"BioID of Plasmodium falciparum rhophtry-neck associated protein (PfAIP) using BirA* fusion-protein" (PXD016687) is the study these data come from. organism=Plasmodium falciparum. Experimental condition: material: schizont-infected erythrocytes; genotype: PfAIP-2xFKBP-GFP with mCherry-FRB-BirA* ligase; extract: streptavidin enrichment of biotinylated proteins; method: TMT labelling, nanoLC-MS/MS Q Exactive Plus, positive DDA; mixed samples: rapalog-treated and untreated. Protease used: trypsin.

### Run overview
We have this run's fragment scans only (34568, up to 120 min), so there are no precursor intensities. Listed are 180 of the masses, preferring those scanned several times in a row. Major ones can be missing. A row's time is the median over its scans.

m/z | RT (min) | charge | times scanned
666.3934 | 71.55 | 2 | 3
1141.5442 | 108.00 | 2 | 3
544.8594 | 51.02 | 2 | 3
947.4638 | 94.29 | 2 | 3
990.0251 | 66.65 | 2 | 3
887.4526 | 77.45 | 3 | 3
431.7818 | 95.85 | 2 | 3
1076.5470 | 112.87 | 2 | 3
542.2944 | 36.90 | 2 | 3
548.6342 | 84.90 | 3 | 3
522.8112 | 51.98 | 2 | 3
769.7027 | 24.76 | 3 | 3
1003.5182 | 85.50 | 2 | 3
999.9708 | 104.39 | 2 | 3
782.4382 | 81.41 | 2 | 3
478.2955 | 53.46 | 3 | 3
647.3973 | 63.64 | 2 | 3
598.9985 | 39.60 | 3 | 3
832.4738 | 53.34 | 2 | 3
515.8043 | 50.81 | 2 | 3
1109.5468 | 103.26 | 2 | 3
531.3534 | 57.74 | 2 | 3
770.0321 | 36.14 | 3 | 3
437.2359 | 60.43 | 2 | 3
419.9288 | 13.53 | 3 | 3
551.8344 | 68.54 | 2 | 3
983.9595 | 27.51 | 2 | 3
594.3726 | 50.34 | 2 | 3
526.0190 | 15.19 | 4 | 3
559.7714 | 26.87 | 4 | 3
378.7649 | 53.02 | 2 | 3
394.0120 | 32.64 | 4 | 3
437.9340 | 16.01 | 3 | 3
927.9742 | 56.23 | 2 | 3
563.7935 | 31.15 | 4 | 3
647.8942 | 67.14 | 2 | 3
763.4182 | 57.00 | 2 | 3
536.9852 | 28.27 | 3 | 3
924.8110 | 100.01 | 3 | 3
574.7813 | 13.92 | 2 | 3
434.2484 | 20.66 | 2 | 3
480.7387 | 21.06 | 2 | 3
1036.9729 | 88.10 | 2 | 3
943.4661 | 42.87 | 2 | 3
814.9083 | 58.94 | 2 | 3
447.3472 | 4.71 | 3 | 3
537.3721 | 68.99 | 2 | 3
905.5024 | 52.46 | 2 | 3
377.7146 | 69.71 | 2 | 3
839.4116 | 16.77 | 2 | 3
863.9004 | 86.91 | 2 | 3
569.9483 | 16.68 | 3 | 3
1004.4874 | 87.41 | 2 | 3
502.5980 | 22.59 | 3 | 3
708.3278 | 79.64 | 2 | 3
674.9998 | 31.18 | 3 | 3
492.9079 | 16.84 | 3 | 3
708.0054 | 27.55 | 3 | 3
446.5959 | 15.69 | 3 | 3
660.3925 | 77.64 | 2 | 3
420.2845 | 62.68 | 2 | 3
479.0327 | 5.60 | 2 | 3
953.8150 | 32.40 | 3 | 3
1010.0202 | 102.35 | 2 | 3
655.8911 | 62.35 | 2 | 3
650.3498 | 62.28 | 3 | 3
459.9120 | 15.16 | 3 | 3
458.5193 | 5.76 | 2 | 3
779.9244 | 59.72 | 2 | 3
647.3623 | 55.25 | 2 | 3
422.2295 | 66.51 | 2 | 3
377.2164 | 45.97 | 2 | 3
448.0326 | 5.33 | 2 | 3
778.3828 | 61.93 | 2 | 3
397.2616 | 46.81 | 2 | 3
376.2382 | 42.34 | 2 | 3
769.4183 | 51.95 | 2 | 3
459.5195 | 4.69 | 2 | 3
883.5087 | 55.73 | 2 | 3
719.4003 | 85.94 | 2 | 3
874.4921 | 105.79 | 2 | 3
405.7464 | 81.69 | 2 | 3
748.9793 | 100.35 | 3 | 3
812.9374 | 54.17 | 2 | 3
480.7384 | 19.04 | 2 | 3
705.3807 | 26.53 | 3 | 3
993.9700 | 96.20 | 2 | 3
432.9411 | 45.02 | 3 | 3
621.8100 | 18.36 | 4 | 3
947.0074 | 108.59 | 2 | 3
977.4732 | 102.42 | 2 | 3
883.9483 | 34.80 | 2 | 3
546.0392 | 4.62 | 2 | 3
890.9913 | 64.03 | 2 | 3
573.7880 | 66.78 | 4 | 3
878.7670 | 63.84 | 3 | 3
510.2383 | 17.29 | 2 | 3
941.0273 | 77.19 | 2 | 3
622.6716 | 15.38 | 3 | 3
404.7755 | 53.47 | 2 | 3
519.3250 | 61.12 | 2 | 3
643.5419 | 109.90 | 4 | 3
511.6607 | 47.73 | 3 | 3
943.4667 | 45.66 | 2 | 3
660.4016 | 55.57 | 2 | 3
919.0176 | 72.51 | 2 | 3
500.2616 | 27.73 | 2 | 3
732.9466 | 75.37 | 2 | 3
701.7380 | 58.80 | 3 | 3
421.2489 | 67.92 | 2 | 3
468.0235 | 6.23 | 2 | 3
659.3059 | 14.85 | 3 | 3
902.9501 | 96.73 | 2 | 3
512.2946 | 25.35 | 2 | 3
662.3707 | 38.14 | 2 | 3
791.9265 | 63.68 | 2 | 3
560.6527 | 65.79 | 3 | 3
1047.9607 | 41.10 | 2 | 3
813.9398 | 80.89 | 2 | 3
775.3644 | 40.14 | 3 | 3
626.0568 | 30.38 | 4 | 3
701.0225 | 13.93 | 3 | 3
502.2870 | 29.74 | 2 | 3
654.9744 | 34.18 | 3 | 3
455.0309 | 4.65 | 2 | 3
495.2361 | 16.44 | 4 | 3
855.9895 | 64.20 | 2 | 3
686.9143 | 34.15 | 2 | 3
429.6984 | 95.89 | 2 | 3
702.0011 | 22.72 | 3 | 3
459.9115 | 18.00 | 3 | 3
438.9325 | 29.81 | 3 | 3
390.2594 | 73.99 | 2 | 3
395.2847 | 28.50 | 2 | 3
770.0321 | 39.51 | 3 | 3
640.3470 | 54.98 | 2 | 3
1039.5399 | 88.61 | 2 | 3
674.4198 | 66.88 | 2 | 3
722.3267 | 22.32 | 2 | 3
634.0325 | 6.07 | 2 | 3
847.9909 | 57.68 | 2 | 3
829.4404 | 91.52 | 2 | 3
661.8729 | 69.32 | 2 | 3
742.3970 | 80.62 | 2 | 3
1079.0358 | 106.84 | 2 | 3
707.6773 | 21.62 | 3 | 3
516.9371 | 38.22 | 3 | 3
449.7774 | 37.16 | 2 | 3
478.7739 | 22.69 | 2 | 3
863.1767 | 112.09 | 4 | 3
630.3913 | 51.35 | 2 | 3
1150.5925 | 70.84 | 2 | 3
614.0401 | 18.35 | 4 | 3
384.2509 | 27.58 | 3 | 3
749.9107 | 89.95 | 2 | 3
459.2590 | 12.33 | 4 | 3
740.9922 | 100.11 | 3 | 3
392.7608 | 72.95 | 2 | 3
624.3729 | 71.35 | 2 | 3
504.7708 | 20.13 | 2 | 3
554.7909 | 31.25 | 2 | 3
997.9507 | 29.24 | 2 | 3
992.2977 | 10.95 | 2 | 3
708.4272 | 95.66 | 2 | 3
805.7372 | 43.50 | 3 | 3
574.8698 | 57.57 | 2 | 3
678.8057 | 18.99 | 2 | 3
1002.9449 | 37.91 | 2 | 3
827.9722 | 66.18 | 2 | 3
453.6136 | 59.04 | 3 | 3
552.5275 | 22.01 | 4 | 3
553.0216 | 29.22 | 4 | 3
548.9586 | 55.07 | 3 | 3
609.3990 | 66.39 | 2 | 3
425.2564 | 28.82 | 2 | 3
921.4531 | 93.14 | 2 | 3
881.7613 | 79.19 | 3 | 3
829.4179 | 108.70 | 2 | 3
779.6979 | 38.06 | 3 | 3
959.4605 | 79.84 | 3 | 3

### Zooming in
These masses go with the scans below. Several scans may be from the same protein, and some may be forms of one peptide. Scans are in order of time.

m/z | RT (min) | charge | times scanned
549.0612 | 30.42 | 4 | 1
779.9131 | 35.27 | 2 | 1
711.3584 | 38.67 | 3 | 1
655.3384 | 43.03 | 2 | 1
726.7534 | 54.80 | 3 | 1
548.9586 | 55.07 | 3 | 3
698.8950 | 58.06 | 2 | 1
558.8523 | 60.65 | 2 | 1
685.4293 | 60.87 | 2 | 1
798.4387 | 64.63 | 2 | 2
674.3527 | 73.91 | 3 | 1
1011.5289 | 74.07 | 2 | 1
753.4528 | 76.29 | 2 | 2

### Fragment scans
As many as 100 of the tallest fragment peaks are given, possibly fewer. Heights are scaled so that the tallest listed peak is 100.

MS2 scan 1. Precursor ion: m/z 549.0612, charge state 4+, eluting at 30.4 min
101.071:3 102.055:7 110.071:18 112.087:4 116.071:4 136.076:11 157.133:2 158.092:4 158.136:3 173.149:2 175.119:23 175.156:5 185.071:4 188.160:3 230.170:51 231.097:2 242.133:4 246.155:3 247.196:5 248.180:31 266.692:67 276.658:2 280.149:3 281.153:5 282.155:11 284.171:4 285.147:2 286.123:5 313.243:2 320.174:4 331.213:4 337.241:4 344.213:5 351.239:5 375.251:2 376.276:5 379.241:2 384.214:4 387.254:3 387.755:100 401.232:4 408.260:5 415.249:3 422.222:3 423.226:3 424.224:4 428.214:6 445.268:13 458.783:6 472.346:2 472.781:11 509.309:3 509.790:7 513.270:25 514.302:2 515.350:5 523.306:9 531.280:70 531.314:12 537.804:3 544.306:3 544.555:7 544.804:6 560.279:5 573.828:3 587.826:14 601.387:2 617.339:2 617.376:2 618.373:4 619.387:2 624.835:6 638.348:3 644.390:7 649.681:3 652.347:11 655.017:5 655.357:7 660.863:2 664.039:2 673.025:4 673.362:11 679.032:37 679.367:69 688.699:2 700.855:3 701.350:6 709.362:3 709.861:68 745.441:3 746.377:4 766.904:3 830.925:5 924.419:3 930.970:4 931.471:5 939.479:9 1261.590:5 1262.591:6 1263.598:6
Possible sequences: {"(tmt)-NK(tmt)NETEEDIEK(tmt)R via the M+1 peak": 0.99}
What each peak is:
102.055	imm. E
112.087	imm. R-NH3
158.092	y1-NH3
175.119	y1
230.170	tag ion
231.097	int ET
266.692	y2++
331.213	y3++
344.213	b1
351.239	b2++
379.241	y4-NH3++
387.755	y4++
408.260	b3++
445.268	y5++
472.781	b4++
509.790	y6++
514.302	b5-H2O++
515.350	y2-NH3
523.306	b5++
544.306	precursor-H2O++++
544.555	precursor-NH3++++
544.804	precursor-NH3++++ M+1
587.826	b6++
624.835	y8++
644.390	y3-NH3
652.347	b7++
700.855	b8-H2O++
701.350	b8-NH3++
709.861	b8++
746.377	y10++
830.925	b10++

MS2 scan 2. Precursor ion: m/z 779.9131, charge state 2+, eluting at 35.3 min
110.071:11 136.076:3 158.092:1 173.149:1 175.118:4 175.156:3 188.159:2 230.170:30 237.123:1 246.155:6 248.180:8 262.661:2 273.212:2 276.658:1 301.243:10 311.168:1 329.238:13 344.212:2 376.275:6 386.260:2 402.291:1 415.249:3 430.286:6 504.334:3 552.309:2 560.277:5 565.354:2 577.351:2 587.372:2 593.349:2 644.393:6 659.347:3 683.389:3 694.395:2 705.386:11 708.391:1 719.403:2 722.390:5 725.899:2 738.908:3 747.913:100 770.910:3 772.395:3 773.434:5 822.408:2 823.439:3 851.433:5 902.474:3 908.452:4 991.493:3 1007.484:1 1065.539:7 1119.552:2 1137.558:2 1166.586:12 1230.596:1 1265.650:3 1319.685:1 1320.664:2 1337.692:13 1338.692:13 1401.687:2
Possible sequences: {"(tmt)-VTYEEGM(ox)QK(tmt)": 0.99}
What each peak is:
136.076	imm. Y
230.170	tag ion
301.243	a1
329.238	b1
376.275	y1
402.291	a2
430.286	b2
504.334	y2
565.354	a3
587.372	y3-CH4SO
593.349	b3
644.393	y4-CH4SO
694.395	a4
708.391	y4
722.390	b4
747.913	precursor-CH4SO++
770.910	precursor-H2O++
773.434	y5-CH4SO
823.439	a5
851.433	b5
902.474	y6-CH4SO
908.452	b6
991.493	b7-CH4SO
1065.539	y7-CH4SO
1119.552	b8-CH4SO
1166.586	y8-CH4SO
1230.596	y8

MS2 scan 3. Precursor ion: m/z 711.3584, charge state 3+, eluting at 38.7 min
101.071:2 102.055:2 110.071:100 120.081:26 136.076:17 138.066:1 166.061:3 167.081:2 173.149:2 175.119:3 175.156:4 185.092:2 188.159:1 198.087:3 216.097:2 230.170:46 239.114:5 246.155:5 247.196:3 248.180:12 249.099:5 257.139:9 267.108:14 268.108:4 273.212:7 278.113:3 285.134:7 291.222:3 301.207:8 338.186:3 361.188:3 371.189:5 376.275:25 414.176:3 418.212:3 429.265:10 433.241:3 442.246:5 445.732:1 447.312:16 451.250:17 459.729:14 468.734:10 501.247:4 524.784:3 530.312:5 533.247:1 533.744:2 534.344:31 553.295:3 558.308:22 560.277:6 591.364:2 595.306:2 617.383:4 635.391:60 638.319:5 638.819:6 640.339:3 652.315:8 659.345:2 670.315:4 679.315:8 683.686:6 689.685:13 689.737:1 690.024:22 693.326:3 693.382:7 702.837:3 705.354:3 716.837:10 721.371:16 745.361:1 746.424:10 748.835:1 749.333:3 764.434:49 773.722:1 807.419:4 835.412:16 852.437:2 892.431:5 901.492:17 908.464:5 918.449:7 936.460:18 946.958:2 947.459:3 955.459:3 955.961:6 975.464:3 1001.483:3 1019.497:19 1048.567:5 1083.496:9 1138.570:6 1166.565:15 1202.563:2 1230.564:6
Possible sequences: {"(tmt)-AQEYNTM(ox)FHETSAK(tmt) via the M+1 peak": 0.99}
What each peak is:
101.071	imm. Q
102.055	imm. E
110.071	imm. H
120.081	imm. F
136.076	imm. Y
198.087	int NT-H2O
216.097	int NT
230.170	tag ion
239.114	int HE-CO
249.099	int HE-H2O
257.139	int FH-CO
267.108	int HE
273.212	a1
278.113	int YN
285.134	int FH
301.207	b1
376.275	y1
414.176	int FHE
429.265	b2
442.246	y6-H2O++
447.312	y2
451.250	y6++
524.784	y7++
530.312	a3
534.344	y3
558.308	b3
617.383	y4-H2O
635.391	y4
689.685	precursor-CH4SO+++
690.024	precursor-CH4SO+++ M+1
721.371	b4
746.424	y5-H2O
748.835	b10++
749.333	b10++ M+1
764.434	y5
807.419	a5
835.412	b5
901.492	y6
908.464	a6
918.449	b6-H2O
936.460	b6
1019.497	b7-CH4SO
1048.567	y7
1083.496	b7
1166.565	b8-CH4SO
1202.563	a8
1230.564	b8

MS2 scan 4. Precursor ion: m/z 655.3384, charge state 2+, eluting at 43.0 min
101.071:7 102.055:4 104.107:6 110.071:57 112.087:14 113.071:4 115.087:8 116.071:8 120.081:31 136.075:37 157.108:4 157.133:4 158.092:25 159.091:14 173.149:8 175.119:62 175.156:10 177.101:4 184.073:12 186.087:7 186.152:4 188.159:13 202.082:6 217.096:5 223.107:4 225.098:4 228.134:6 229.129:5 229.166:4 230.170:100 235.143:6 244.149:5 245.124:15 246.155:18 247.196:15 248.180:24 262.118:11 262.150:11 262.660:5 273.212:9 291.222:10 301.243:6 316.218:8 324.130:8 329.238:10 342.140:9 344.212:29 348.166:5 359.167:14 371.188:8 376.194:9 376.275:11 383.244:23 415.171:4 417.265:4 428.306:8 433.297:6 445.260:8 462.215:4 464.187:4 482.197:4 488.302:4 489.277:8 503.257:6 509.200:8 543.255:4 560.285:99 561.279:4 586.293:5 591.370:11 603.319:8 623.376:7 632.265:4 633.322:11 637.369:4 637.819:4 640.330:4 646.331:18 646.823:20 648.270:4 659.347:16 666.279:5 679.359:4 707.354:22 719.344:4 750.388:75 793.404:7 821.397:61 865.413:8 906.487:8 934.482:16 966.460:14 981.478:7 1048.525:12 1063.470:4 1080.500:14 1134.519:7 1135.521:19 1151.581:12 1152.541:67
Possible sequences: {"(tmt)-NTDFNLNSR": 0.99}
What each peak is:
112.087	imm. R-NH3
120.081	imm. F
157.108	y1-H2O
158.092	y1-NH3
175.119	y1
184.073	int NS-H2O
202.082	int NS
228.134	int NL
230.170	tag ion
245.124	y2-NH3
262.118	int FN
262.150	y2
316.218	a1
344.212	b1
359.167	y3-NH3
376.194	y3
417.265	a2
445.260	b2
489.277	y4
543.255	b3-NH3
560.285	b3
586.293	y5-NH3
603.319	y5
646.331	precursor-H2O++
646.823	precursor-NH3++
679.359	a4
707.354	b4
750.388	y6
793.404	a5
821.397	b5
865.413	y7
906.487	a6
934.482	b6
966.460	y8
1048.525	b7

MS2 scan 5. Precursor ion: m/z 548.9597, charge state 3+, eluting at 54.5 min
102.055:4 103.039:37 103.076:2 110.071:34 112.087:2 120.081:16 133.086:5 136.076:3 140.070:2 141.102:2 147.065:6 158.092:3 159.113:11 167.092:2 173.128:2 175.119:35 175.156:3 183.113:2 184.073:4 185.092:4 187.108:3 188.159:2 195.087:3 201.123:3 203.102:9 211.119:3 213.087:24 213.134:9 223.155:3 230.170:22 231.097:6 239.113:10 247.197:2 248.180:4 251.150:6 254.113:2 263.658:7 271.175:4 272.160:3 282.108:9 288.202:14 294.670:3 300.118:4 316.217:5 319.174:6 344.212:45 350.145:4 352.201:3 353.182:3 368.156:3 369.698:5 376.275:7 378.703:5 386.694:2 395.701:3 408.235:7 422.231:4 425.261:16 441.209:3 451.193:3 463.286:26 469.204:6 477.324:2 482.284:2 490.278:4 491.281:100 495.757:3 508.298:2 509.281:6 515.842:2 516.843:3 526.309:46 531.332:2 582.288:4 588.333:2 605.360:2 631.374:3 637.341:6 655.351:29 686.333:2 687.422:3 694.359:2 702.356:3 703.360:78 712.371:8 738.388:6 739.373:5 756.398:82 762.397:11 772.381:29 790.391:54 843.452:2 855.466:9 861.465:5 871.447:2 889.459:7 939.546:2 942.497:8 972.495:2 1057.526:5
Possible sequences: {"(tmt)-NFPDSVTETHLR": 0.99}
What each peak is:
102.055	imm. E
110.071	imm. H
112.087	imm. R-NH3
120.081	imm. F
158.092	y1-NH3
159.113	int SV-CO
173.128	int VT-CO
175.119	y1
183.113	int VT-H2O
185.092	int PD-CO
187.108	int SV
201.123	int VT
203.102	int TE-CO
211.119	int TH-CO
213.087	int PD
213.134	y3++
223.155	int HL-CO
230.170	tag ion
231.097	int TE
239.113	int TH
251.150	int HL
263.658	y4++
271.175	y2-NH3
282.108	int PDS-H2O
288.202	y2
300.118	int PDS
316.217	a1
319.174	y5-H2O++
344.212	b1
350.145	int ETH-H2O
353.182	y9+++
368.156	int ETH
369.698	y6-H2O++
378.703	y6++
408.235	y3-NH3
425.261	y3
463.286	a2
469.204	int TETH
491.281	b2
508.298	y4-H2O
509.281	y4-NH3
526.309	y4
588.333	b3
637.341	y5-H2O
655.351	y5
686.333	b4-NH3
703.360	b4
738.388	y6-H2O
739.373	y6-NH3
756.398	y6
762.397	a5
772.381	b5-H2O
790.391	b5
855.466	y7
861.465	a6
871.447	b6-H2O
889.459	b6
942.497	y8
972.495	b7-H2O
1057.526	y9

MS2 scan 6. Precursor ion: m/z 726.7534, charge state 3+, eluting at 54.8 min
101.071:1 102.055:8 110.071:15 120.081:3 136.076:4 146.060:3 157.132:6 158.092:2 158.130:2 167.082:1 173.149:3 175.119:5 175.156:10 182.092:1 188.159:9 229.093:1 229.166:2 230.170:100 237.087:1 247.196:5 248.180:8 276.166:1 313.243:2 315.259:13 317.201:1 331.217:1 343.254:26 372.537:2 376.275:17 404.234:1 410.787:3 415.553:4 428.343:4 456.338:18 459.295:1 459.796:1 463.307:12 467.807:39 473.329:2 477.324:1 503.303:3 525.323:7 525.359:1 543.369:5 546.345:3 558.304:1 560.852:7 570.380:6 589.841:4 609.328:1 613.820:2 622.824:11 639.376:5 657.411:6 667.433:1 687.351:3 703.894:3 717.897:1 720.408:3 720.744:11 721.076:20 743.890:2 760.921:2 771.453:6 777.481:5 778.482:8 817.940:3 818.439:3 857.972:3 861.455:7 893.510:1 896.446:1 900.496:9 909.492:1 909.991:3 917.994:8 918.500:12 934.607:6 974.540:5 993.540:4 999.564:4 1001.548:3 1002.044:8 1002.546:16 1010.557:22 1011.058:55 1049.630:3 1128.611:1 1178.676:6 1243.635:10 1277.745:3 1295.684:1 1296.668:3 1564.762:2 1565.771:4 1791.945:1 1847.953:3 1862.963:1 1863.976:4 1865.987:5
Possible sequences: {"(tmt)-LLSNNEVEDNK(tmt)SK(tmt) via the M+1 peak": 0.99}
What each peak is:
102.055	imm. E
230.170	tag ion
315.259	a1
343.254	b1
376.275	y1
410.787	y3++
428.343	a2
456.338	b2
459.295	y4-NH3++
459.796	y4-NH3++ M+1
463.307	y2
467.807	y4++
525.323	y5++
525.359	b3-H2O
543.369	b3
589.841	y6++
639.376	y7++
657.411	b4
703.894	y8++
720.408	precursor-H2O+++
720.744	precursor-NH3+++
721.076	precursor-NH3+++ M+1
760.921	y9++
771.453	b5
817.940	y10++
818.439	y10++ M+1
857.972	b11++
861.455	y11++
900.496	b6
909.492	y12-NH3++
909.991	y12-NH3++ M+1
917.994	y12++
918.500	y12++ M+1
934.607	y4
999.564	b7
1049.630	y5
1128.611	b8
1178.676	y6
1243.635	b9
1277.745	y7

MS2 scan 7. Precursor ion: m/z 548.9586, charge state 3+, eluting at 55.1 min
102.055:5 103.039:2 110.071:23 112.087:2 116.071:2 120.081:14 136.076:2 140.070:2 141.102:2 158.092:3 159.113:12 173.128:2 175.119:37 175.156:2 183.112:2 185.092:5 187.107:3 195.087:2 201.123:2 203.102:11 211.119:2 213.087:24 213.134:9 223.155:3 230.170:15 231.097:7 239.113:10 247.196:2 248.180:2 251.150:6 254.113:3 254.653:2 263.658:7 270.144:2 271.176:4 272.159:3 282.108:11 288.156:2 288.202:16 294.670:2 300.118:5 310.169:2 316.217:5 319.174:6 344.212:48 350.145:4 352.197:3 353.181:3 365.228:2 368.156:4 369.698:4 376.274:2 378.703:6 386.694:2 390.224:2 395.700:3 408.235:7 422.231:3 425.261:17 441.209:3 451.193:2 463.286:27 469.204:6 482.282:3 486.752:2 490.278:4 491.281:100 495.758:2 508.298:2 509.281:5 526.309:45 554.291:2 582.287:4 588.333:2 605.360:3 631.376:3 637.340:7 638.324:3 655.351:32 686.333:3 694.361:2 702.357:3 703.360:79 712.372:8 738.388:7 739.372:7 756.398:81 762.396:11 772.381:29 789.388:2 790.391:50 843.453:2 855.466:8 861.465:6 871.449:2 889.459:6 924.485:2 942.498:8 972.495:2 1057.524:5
The same precursor as scan 5. Shared peaks include scan 5's y4++, y5, y6, y6++, y7, y8, y9 and y9+++.
Possible sequences: {"(tmt)-NFPDSVTETHLR": 0.99}
What each peak is:
102.055	imm. E
110.071	imm. H
112.087	imm. R-NH3
120.081	imm. F
158.092	y1-NH3
159.113	int SV-CO
173.128	int VT-CO
175.119	y1
183.112	int VT-H2O
185.092	int PD-CO
187.107	int SV
201.123	int VT
203.102	int TE-CO
211.119	int TH-CO
213.087	int PD
213.134	y3++
223.155	int HL-CO
230.170	tag ion
231.097	int TE
239.113	int TH
251.150	int HL
254.653	y4-H2O++
263.658	y4++
270.144	int SVT-H2O
271.176	y2-NH3
282.108	int PDS-H2O
288.156	int SVT
288.202	y2
300.118	int PDS
316.217	a1
319.174	y5-H2O++
344.212	b1
350.145	int ETH-H2O
352.197	int THL
353.181	y9+++
368.156	int ETH
369.698	y6-H2O++
378.703	y6++
408.235	y3-NH3
425.261	y3
463.286	a2
469.204	int TETH
491.281	b2
508.298	y4-H2O
509.281	y4-NH3
526.309	y4
588.333	b3
637.340	y5-H2O
638.324	y5-NH3
655.351	y5
686.333	b4-NH3
703.360	b4
738.388	y6-H2O
739.372	y6-NH3
756.398	y6
762.396	a5
772.381	b5-H2O
790.391	b5
855.466	y7
861.465	a6
871.449	b6-H2O
889.459	b6
924.485	y8-H2O
942.498	y8
972.495	b7-H2O
1057.524	y9

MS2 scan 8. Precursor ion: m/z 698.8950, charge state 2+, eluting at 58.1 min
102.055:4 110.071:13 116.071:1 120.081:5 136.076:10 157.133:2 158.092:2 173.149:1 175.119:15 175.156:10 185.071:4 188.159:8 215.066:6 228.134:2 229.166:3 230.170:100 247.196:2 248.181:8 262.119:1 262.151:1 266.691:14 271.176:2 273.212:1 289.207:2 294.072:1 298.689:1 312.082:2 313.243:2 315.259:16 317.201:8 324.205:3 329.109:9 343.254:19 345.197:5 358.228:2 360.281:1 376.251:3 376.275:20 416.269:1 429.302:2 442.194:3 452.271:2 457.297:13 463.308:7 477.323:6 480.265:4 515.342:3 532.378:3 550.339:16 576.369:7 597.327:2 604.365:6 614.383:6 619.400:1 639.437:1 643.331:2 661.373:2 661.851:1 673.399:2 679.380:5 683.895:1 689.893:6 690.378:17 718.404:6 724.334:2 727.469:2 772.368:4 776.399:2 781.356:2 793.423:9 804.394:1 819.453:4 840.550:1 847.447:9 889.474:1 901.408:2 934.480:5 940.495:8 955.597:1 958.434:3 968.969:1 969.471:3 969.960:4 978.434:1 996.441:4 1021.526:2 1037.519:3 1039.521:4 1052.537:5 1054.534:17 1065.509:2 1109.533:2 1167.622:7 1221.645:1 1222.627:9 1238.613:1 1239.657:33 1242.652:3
Possible sequences: {"(tmt)-LNFNESSK(tmt)": 0.99}
What each peak is:
102.055	imm. E
120.081	imm. F
230.170	tag ion
315.259	a1
343.254	b1
376.275	y1
429.302	a2
457.297	b2
463.308	y2
550.339	y3
576.369	a3
604.365	b3
661.373	y4-H2O
679.380	y4
689.893	precursor-H2O++
690.378	precursor-NH3++
718.404	b4
776.399	y5-NH3
793.423	y5
819.453	a5
847.447	b5
934.480	b6
940.495	y6
1054.534	y7

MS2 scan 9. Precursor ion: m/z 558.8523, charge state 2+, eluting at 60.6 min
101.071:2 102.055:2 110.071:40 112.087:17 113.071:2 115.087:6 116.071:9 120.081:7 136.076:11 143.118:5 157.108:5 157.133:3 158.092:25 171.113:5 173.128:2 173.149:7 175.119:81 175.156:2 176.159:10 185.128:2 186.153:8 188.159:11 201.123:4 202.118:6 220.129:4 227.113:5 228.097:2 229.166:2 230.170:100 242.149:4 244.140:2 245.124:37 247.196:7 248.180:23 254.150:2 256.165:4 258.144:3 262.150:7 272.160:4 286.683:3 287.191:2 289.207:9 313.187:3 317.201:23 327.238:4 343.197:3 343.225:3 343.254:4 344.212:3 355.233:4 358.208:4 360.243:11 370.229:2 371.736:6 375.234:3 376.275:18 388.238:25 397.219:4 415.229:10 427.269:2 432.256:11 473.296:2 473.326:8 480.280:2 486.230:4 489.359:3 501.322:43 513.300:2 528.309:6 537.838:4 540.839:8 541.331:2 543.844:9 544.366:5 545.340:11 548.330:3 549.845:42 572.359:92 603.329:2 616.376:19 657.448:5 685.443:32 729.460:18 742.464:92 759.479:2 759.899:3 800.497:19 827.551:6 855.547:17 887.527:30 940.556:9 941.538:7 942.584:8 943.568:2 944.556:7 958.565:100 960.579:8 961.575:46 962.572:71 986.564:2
Possible sequences: {"(tmt)-SALAIGISR": 0.99}
What each peak is:
112.087	imm. R-NH3
143.118	int IG-CO
157.108	y1-H2O
157.133	int AL-CO
158.092	y1-NH3
171.113	int IG
173.128	int IS-CO
175.119	y1
185.128	int AL
201.123	int IS
230.170	tag ion
242.149	int AIG
244.140	y2-H2O
245.124	y2-NH3
256.165	int ALA
258.144	int GIS
262.150	y2
289.207	a1
317.201	b1
355.233	int LAIG
358.208	y3-NH3
360.243	a2
370.229	b2-H2O
375.234	y3
388.238	b2
415.229	y4-NH3
432.256	y4
473.326	a3
501.322	b3
528.309	y5-NH3
544.366	a4
545.340	y5
549.845	precursor-H2O++
572.359	b4
616.376	y6
657.448	a5
685.443	b5
729.460	y7
742.464	b6
800.497	y8
827.551	a7
855.547	b7
942.584	b8

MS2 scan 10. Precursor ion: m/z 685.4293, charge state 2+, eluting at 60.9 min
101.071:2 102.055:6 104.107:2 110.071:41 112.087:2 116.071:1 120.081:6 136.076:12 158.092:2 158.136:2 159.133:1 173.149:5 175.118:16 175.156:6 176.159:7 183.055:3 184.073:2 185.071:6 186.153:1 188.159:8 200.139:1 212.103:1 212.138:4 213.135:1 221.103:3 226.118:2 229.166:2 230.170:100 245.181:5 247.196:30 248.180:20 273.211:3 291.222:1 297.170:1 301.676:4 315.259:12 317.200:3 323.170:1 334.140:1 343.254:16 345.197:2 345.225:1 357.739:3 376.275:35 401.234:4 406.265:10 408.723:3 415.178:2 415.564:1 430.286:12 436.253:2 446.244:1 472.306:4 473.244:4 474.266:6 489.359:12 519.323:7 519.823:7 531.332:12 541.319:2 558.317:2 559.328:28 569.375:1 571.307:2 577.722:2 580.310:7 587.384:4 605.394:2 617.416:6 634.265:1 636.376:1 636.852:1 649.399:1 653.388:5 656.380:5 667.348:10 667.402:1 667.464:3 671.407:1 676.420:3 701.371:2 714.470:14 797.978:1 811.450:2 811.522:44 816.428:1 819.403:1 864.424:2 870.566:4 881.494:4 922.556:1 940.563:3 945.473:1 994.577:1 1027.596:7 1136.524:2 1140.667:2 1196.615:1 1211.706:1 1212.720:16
Possible sequences: {"(tmt)-LSEPPQIK(tmt)": 0.99}
What each peak is:
101.071	imm. Q
102.055	imm. E
230.170	tag ion
315.259	a1
323.170	int PPQ
343.254	b1
357.739	y4++
376.275	y1
406.265	y5++
430.286	b2
436.253	int PPQI
489.359	y2
531.332	a3
541.319	b3-H2O
559.328	b3
617.416	y3
656.380	b4
676.420	precursor-H2O++
714.470	y4
811.522	y5
881.494	b6
922.556	y6-H2O
940.563	y6
994.577	b7
1027.596	y7

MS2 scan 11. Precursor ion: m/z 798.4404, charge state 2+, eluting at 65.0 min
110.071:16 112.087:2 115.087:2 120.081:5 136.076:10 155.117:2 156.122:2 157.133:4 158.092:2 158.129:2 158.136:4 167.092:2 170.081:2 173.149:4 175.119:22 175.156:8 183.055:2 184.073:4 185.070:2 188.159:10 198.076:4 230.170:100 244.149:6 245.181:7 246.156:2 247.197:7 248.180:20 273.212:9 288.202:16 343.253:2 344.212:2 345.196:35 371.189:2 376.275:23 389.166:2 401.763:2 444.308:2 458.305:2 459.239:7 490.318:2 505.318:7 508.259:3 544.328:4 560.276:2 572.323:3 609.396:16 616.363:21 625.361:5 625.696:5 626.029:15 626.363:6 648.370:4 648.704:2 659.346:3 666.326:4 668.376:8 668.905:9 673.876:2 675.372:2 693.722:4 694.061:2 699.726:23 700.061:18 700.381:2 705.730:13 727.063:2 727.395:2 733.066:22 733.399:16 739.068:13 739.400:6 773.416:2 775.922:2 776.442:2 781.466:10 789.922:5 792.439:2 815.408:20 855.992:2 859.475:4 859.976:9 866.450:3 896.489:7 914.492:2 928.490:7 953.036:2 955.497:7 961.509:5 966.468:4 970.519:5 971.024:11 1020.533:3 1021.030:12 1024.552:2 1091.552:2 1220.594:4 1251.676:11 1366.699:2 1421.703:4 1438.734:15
Possible sequences: {"(tmt)-N(deam)NIQDIYEK(tmt)": 0.99}
What each peak is:
136.076	imm. Y
230.170	tag ion
345.196	b1
376.275	y1
459.239	b2
505.318	y2
544.328	a3
572.323	b3
668.376	y3
700.381	b4
781.466	y4
789.922	precursor-NH3++
815.408	b5
896.489	y5
928.490	b6
1024.552	y6
1091.552	b7
1220.594	b8
1251.676	y8

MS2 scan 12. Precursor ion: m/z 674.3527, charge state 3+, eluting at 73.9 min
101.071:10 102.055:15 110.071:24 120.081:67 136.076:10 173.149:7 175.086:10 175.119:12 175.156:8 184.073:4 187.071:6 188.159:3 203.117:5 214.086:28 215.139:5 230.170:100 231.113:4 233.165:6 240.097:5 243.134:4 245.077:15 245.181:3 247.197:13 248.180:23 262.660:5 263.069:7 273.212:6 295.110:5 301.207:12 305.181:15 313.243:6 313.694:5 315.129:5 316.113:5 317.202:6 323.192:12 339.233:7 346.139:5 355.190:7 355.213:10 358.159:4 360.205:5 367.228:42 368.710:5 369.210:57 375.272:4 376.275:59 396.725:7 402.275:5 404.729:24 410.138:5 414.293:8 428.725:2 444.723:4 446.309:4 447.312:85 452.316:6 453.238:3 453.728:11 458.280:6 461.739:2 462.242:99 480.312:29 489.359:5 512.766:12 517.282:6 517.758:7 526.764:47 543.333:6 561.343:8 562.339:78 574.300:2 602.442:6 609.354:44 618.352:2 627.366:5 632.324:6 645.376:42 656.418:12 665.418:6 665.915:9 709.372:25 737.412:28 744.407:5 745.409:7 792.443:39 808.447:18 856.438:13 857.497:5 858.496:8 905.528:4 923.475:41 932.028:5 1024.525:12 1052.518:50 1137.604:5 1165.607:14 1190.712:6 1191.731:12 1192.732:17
Possible sequences: {"(tmt)-HIEQADELFM(ox)DAK(tmt)": 0.99}
What each peak is:
101.071	imm. Q
102.055	imm. E
110.071	imm. H
120.081	imm. F
187.071	int AD
215.139	int IE-CO
230.170	tag ion
243.134	int IE
245.077	int DE
263.069	int M(ox)D
295.110	int FM(ox)
305.181	b3++
315.129	int QAD
316.113	int ADE
323.192	y4-CH4SO++
339.233	a1
355.190	y4++
358.159	int DEL
360.205	b4-H2O++
367.228	b1
369.210	b4++
376.275	y1
396.725	y5-CH4SO++
404.729	b5++
410.138	int FM(ox)D
428.725	y5++
447.312	y2
452.316	a2
453.238	b6-H2O++
453.728	b6-NH3++
462.242	b6++
480.312	b2
517.758	b7-H2O++
526.764	b7++
562.339	y3
574.300	b8-H2O++
609.354	b3
645.376	y4-CH4SO
709.372	y4
737.412	b4
792.443	y5-CH4SO
808.447	b5
856.438	y5
905.528	y6-CH4SO
923.475	b6
1024.525	a7
1052.518	b7
1137.604	a8
1165.607	b8

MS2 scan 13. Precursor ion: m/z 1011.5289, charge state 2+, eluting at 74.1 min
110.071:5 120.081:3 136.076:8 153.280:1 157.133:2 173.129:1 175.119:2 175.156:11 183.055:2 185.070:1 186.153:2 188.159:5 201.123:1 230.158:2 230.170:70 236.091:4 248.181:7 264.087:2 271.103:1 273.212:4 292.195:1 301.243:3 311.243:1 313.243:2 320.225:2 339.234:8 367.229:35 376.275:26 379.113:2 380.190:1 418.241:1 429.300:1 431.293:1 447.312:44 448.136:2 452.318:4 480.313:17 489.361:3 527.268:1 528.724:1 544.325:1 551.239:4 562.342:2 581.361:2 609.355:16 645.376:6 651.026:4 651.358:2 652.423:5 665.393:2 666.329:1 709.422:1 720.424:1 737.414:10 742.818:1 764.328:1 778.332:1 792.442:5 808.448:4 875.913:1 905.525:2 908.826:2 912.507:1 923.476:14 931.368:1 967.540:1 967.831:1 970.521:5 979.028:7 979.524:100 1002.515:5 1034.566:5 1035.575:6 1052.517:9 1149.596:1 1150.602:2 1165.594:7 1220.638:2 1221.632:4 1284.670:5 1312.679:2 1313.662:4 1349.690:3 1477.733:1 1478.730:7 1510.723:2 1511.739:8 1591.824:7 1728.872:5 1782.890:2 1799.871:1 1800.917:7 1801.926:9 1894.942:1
Possible sequences: {"(tmt)-HIEQADELFM(ox)DAK(tmt) via the M+1 peak": 0.99}
What each peak is:
110.071	imm. H
120.081	imm. F
230.170	tag ion
339.234	a1
367.229	b1
376.275	y1
429.300	y2-H2O
447.312	y2
452.318	a2
480.313	b2
544.325	y3-H2O
562.342	y3
581.361	a3
609.355	b3
645.376	y4-CH4SO
709.422	a4
737.414	b4
792.442	y5-CH4SO
808.448	b5
905.525	y6-CH4SO
923.476	b6
979.028	precursor-CH4SO++
979.524	precursor-CH4SO++ M+1
1002.515	precursor-NH3++
1034.566	y7-CH4SO
1035.575	y7-CH4SO M+1
1052.517	b7
1149.596	y8-CH4SO
1150.602	y8-CH4SO M+1
1165.594	b8
1220.638	y9-CH4SO
1221.632	y9-CH4SO M+1
1284.670	a9
1312.679	b9
1477.733	y11-CH4SO
1478.730	y11-CH4SO M+1

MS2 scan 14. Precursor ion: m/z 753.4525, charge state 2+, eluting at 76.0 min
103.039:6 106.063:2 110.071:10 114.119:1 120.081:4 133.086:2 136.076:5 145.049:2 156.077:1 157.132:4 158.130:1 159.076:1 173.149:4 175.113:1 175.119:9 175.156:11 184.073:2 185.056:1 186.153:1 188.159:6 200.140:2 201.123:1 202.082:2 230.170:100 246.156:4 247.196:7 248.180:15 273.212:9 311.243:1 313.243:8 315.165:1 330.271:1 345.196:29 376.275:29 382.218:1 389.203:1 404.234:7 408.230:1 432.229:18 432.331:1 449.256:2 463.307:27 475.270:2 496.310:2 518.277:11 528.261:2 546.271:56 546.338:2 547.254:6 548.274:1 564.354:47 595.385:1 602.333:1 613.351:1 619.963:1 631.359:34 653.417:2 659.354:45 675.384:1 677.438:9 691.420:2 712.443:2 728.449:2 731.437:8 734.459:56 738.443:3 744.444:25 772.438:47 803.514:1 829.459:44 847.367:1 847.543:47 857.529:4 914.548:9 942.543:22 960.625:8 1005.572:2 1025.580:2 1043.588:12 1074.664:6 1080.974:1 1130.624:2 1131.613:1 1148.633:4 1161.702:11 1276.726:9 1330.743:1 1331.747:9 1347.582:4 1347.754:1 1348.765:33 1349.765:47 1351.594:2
Possible sequences: {"(tmt)-DSNILGITSK(tmt)": 0.99}
What each peak is:
184.073	int SN-H2O
202.082	int SN
230.170	tag ion
315.165	int SNI
345.196	b1
376.275	y1
404.234	a2
432.229	b2
463.307	y2
518.277	a3
528.261	b3-H2O
546.271	b3
546.338	y3-H2O
564.354	y3
631.359	a4
659.354	b4
677.438	y4
734.459	y5
744.444	precursor-H2O++
772.438	b5
829.459	b6
847.543	y6
914.548	a7
942.543	b7
960.625	y7
1025.580	b8-H2O
1043.588	b8
1074.664	y8
1130.624	b9
1161.702	y9

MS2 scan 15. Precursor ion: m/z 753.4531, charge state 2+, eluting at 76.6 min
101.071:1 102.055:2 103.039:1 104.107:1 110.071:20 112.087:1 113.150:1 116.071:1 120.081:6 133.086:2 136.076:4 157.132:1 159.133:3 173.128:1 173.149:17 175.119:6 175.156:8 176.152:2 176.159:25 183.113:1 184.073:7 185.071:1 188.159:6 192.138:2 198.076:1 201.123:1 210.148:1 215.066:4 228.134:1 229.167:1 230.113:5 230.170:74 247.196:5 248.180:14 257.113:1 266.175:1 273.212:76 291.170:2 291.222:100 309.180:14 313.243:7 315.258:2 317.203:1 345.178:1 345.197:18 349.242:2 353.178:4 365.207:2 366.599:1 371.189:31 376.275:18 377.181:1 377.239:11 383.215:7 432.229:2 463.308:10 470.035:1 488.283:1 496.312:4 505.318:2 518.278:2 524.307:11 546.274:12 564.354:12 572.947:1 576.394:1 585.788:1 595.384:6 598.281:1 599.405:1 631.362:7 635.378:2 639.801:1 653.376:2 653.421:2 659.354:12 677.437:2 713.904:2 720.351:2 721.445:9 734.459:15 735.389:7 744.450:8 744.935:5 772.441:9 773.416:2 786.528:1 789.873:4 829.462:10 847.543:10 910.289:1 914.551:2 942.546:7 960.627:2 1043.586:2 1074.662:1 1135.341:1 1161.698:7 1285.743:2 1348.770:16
Same precursor as scan 14. Recurring here: that scan's y2, y3, y4, y5, y6, y7, y8 and y9.
Possible sequences: {"(tmt)-DSNILGITSK(tmt)": 0.99}
What each peak is:
230.170	tag ion
317.203	a1
345.197	b1
376.275	y1
432.229	b2
463.308	y2
518.278	a3
546.274	b3
564.354	y3
631.362	a4
659.354	b4
677.437	y4
734.459	y5
744.450	precursor-H2O++
744.935	precursor-NH3++
772.441	b5
829.462	b6
847.543	y6
914.551	a7
942.546	b7
960.627	y7
1043.586	b8
1074.662	y8
1161.698	y9

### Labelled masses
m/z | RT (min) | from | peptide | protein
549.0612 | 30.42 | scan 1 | (tmt)-NK(tmt)NETEEDIEK(tmt)R via the M+1 peak | Zinc finger protein, putative (Q8IB16)
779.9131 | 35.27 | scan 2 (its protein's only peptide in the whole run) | (tmt)-VTYEEGM(ox)QK(tmt) | Pfrab6 (rests on one peptide)
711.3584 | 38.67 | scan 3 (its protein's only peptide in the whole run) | (tmt)-AQEYNTM(ox)FHETSAK(tmt) via the M+1 peak | Pfrab6 (rests on one peptide)
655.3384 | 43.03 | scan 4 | (tmt)-NTDFNLNSR | Zinc finger protein, putative (Q8IB16)
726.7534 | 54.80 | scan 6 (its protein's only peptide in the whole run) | (tmt)-LLSNNEVEDNK(tmt)SK(tmt) via the M+1 peak | proRS (rests on one peptide)
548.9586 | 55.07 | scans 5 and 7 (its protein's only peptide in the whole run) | (tmt)-NFPDSVTETHLR | Polyadenylate-binding protein (A1EAA0) (rests on one peptide)
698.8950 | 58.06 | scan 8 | (tmt)-LNFNESSK(tmt) | rfc1
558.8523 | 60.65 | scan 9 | (tmt)-SALAIGISR | RuvB-like helicase (D6Q1N1)
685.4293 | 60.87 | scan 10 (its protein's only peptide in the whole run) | (tmt)-LSEPPQIK(tmt) | Uncharacterized protein (Q8IKN7) (rests on one peptide)
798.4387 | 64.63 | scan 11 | (tmt)-N(deam)NIQDIYEK(tmt) | Zinc finger protein, putative (Q8IB16)
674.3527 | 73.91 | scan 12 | (tmt)-HIEQADELFM(ox)DAK(tmt) | RuvB-like helicase (D6Q1N1)
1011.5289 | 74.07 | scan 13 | (tmt)-HIEQADELFM(ox)DAK(tmt) via the M+1 peak | RuvB-like helicase (D6Q1N1)
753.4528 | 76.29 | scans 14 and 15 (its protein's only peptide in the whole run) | (tmt)-DSNILGITSK(tmt) | proRS (rests on one peptide)

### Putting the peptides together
- Scans 1, 4 and 11: 3 peptides of Zinc finger protein, putative (PF3D7_0818100, Q8IB16). These scans cover residues 70-81, 210-218 and 370-378 of its 538 residues.
- Scans 2 and 3: 2 peptides of Rab6 (Pfrab6, Q94663). These scans cover residues 167-189 of its 240 residues.
- Scans 6, 14 and 15: 2 peptides of Proline--tRNA ligase (proRS, Q8I5R7). These scans cover residues 235-257 of its 746 residues.
- Scans 9, 12 and 13: 2 peptides of RuvB-like helicase (D6Q1N1). These scans cover residues 92-100 and 444-456 of its 471 residues.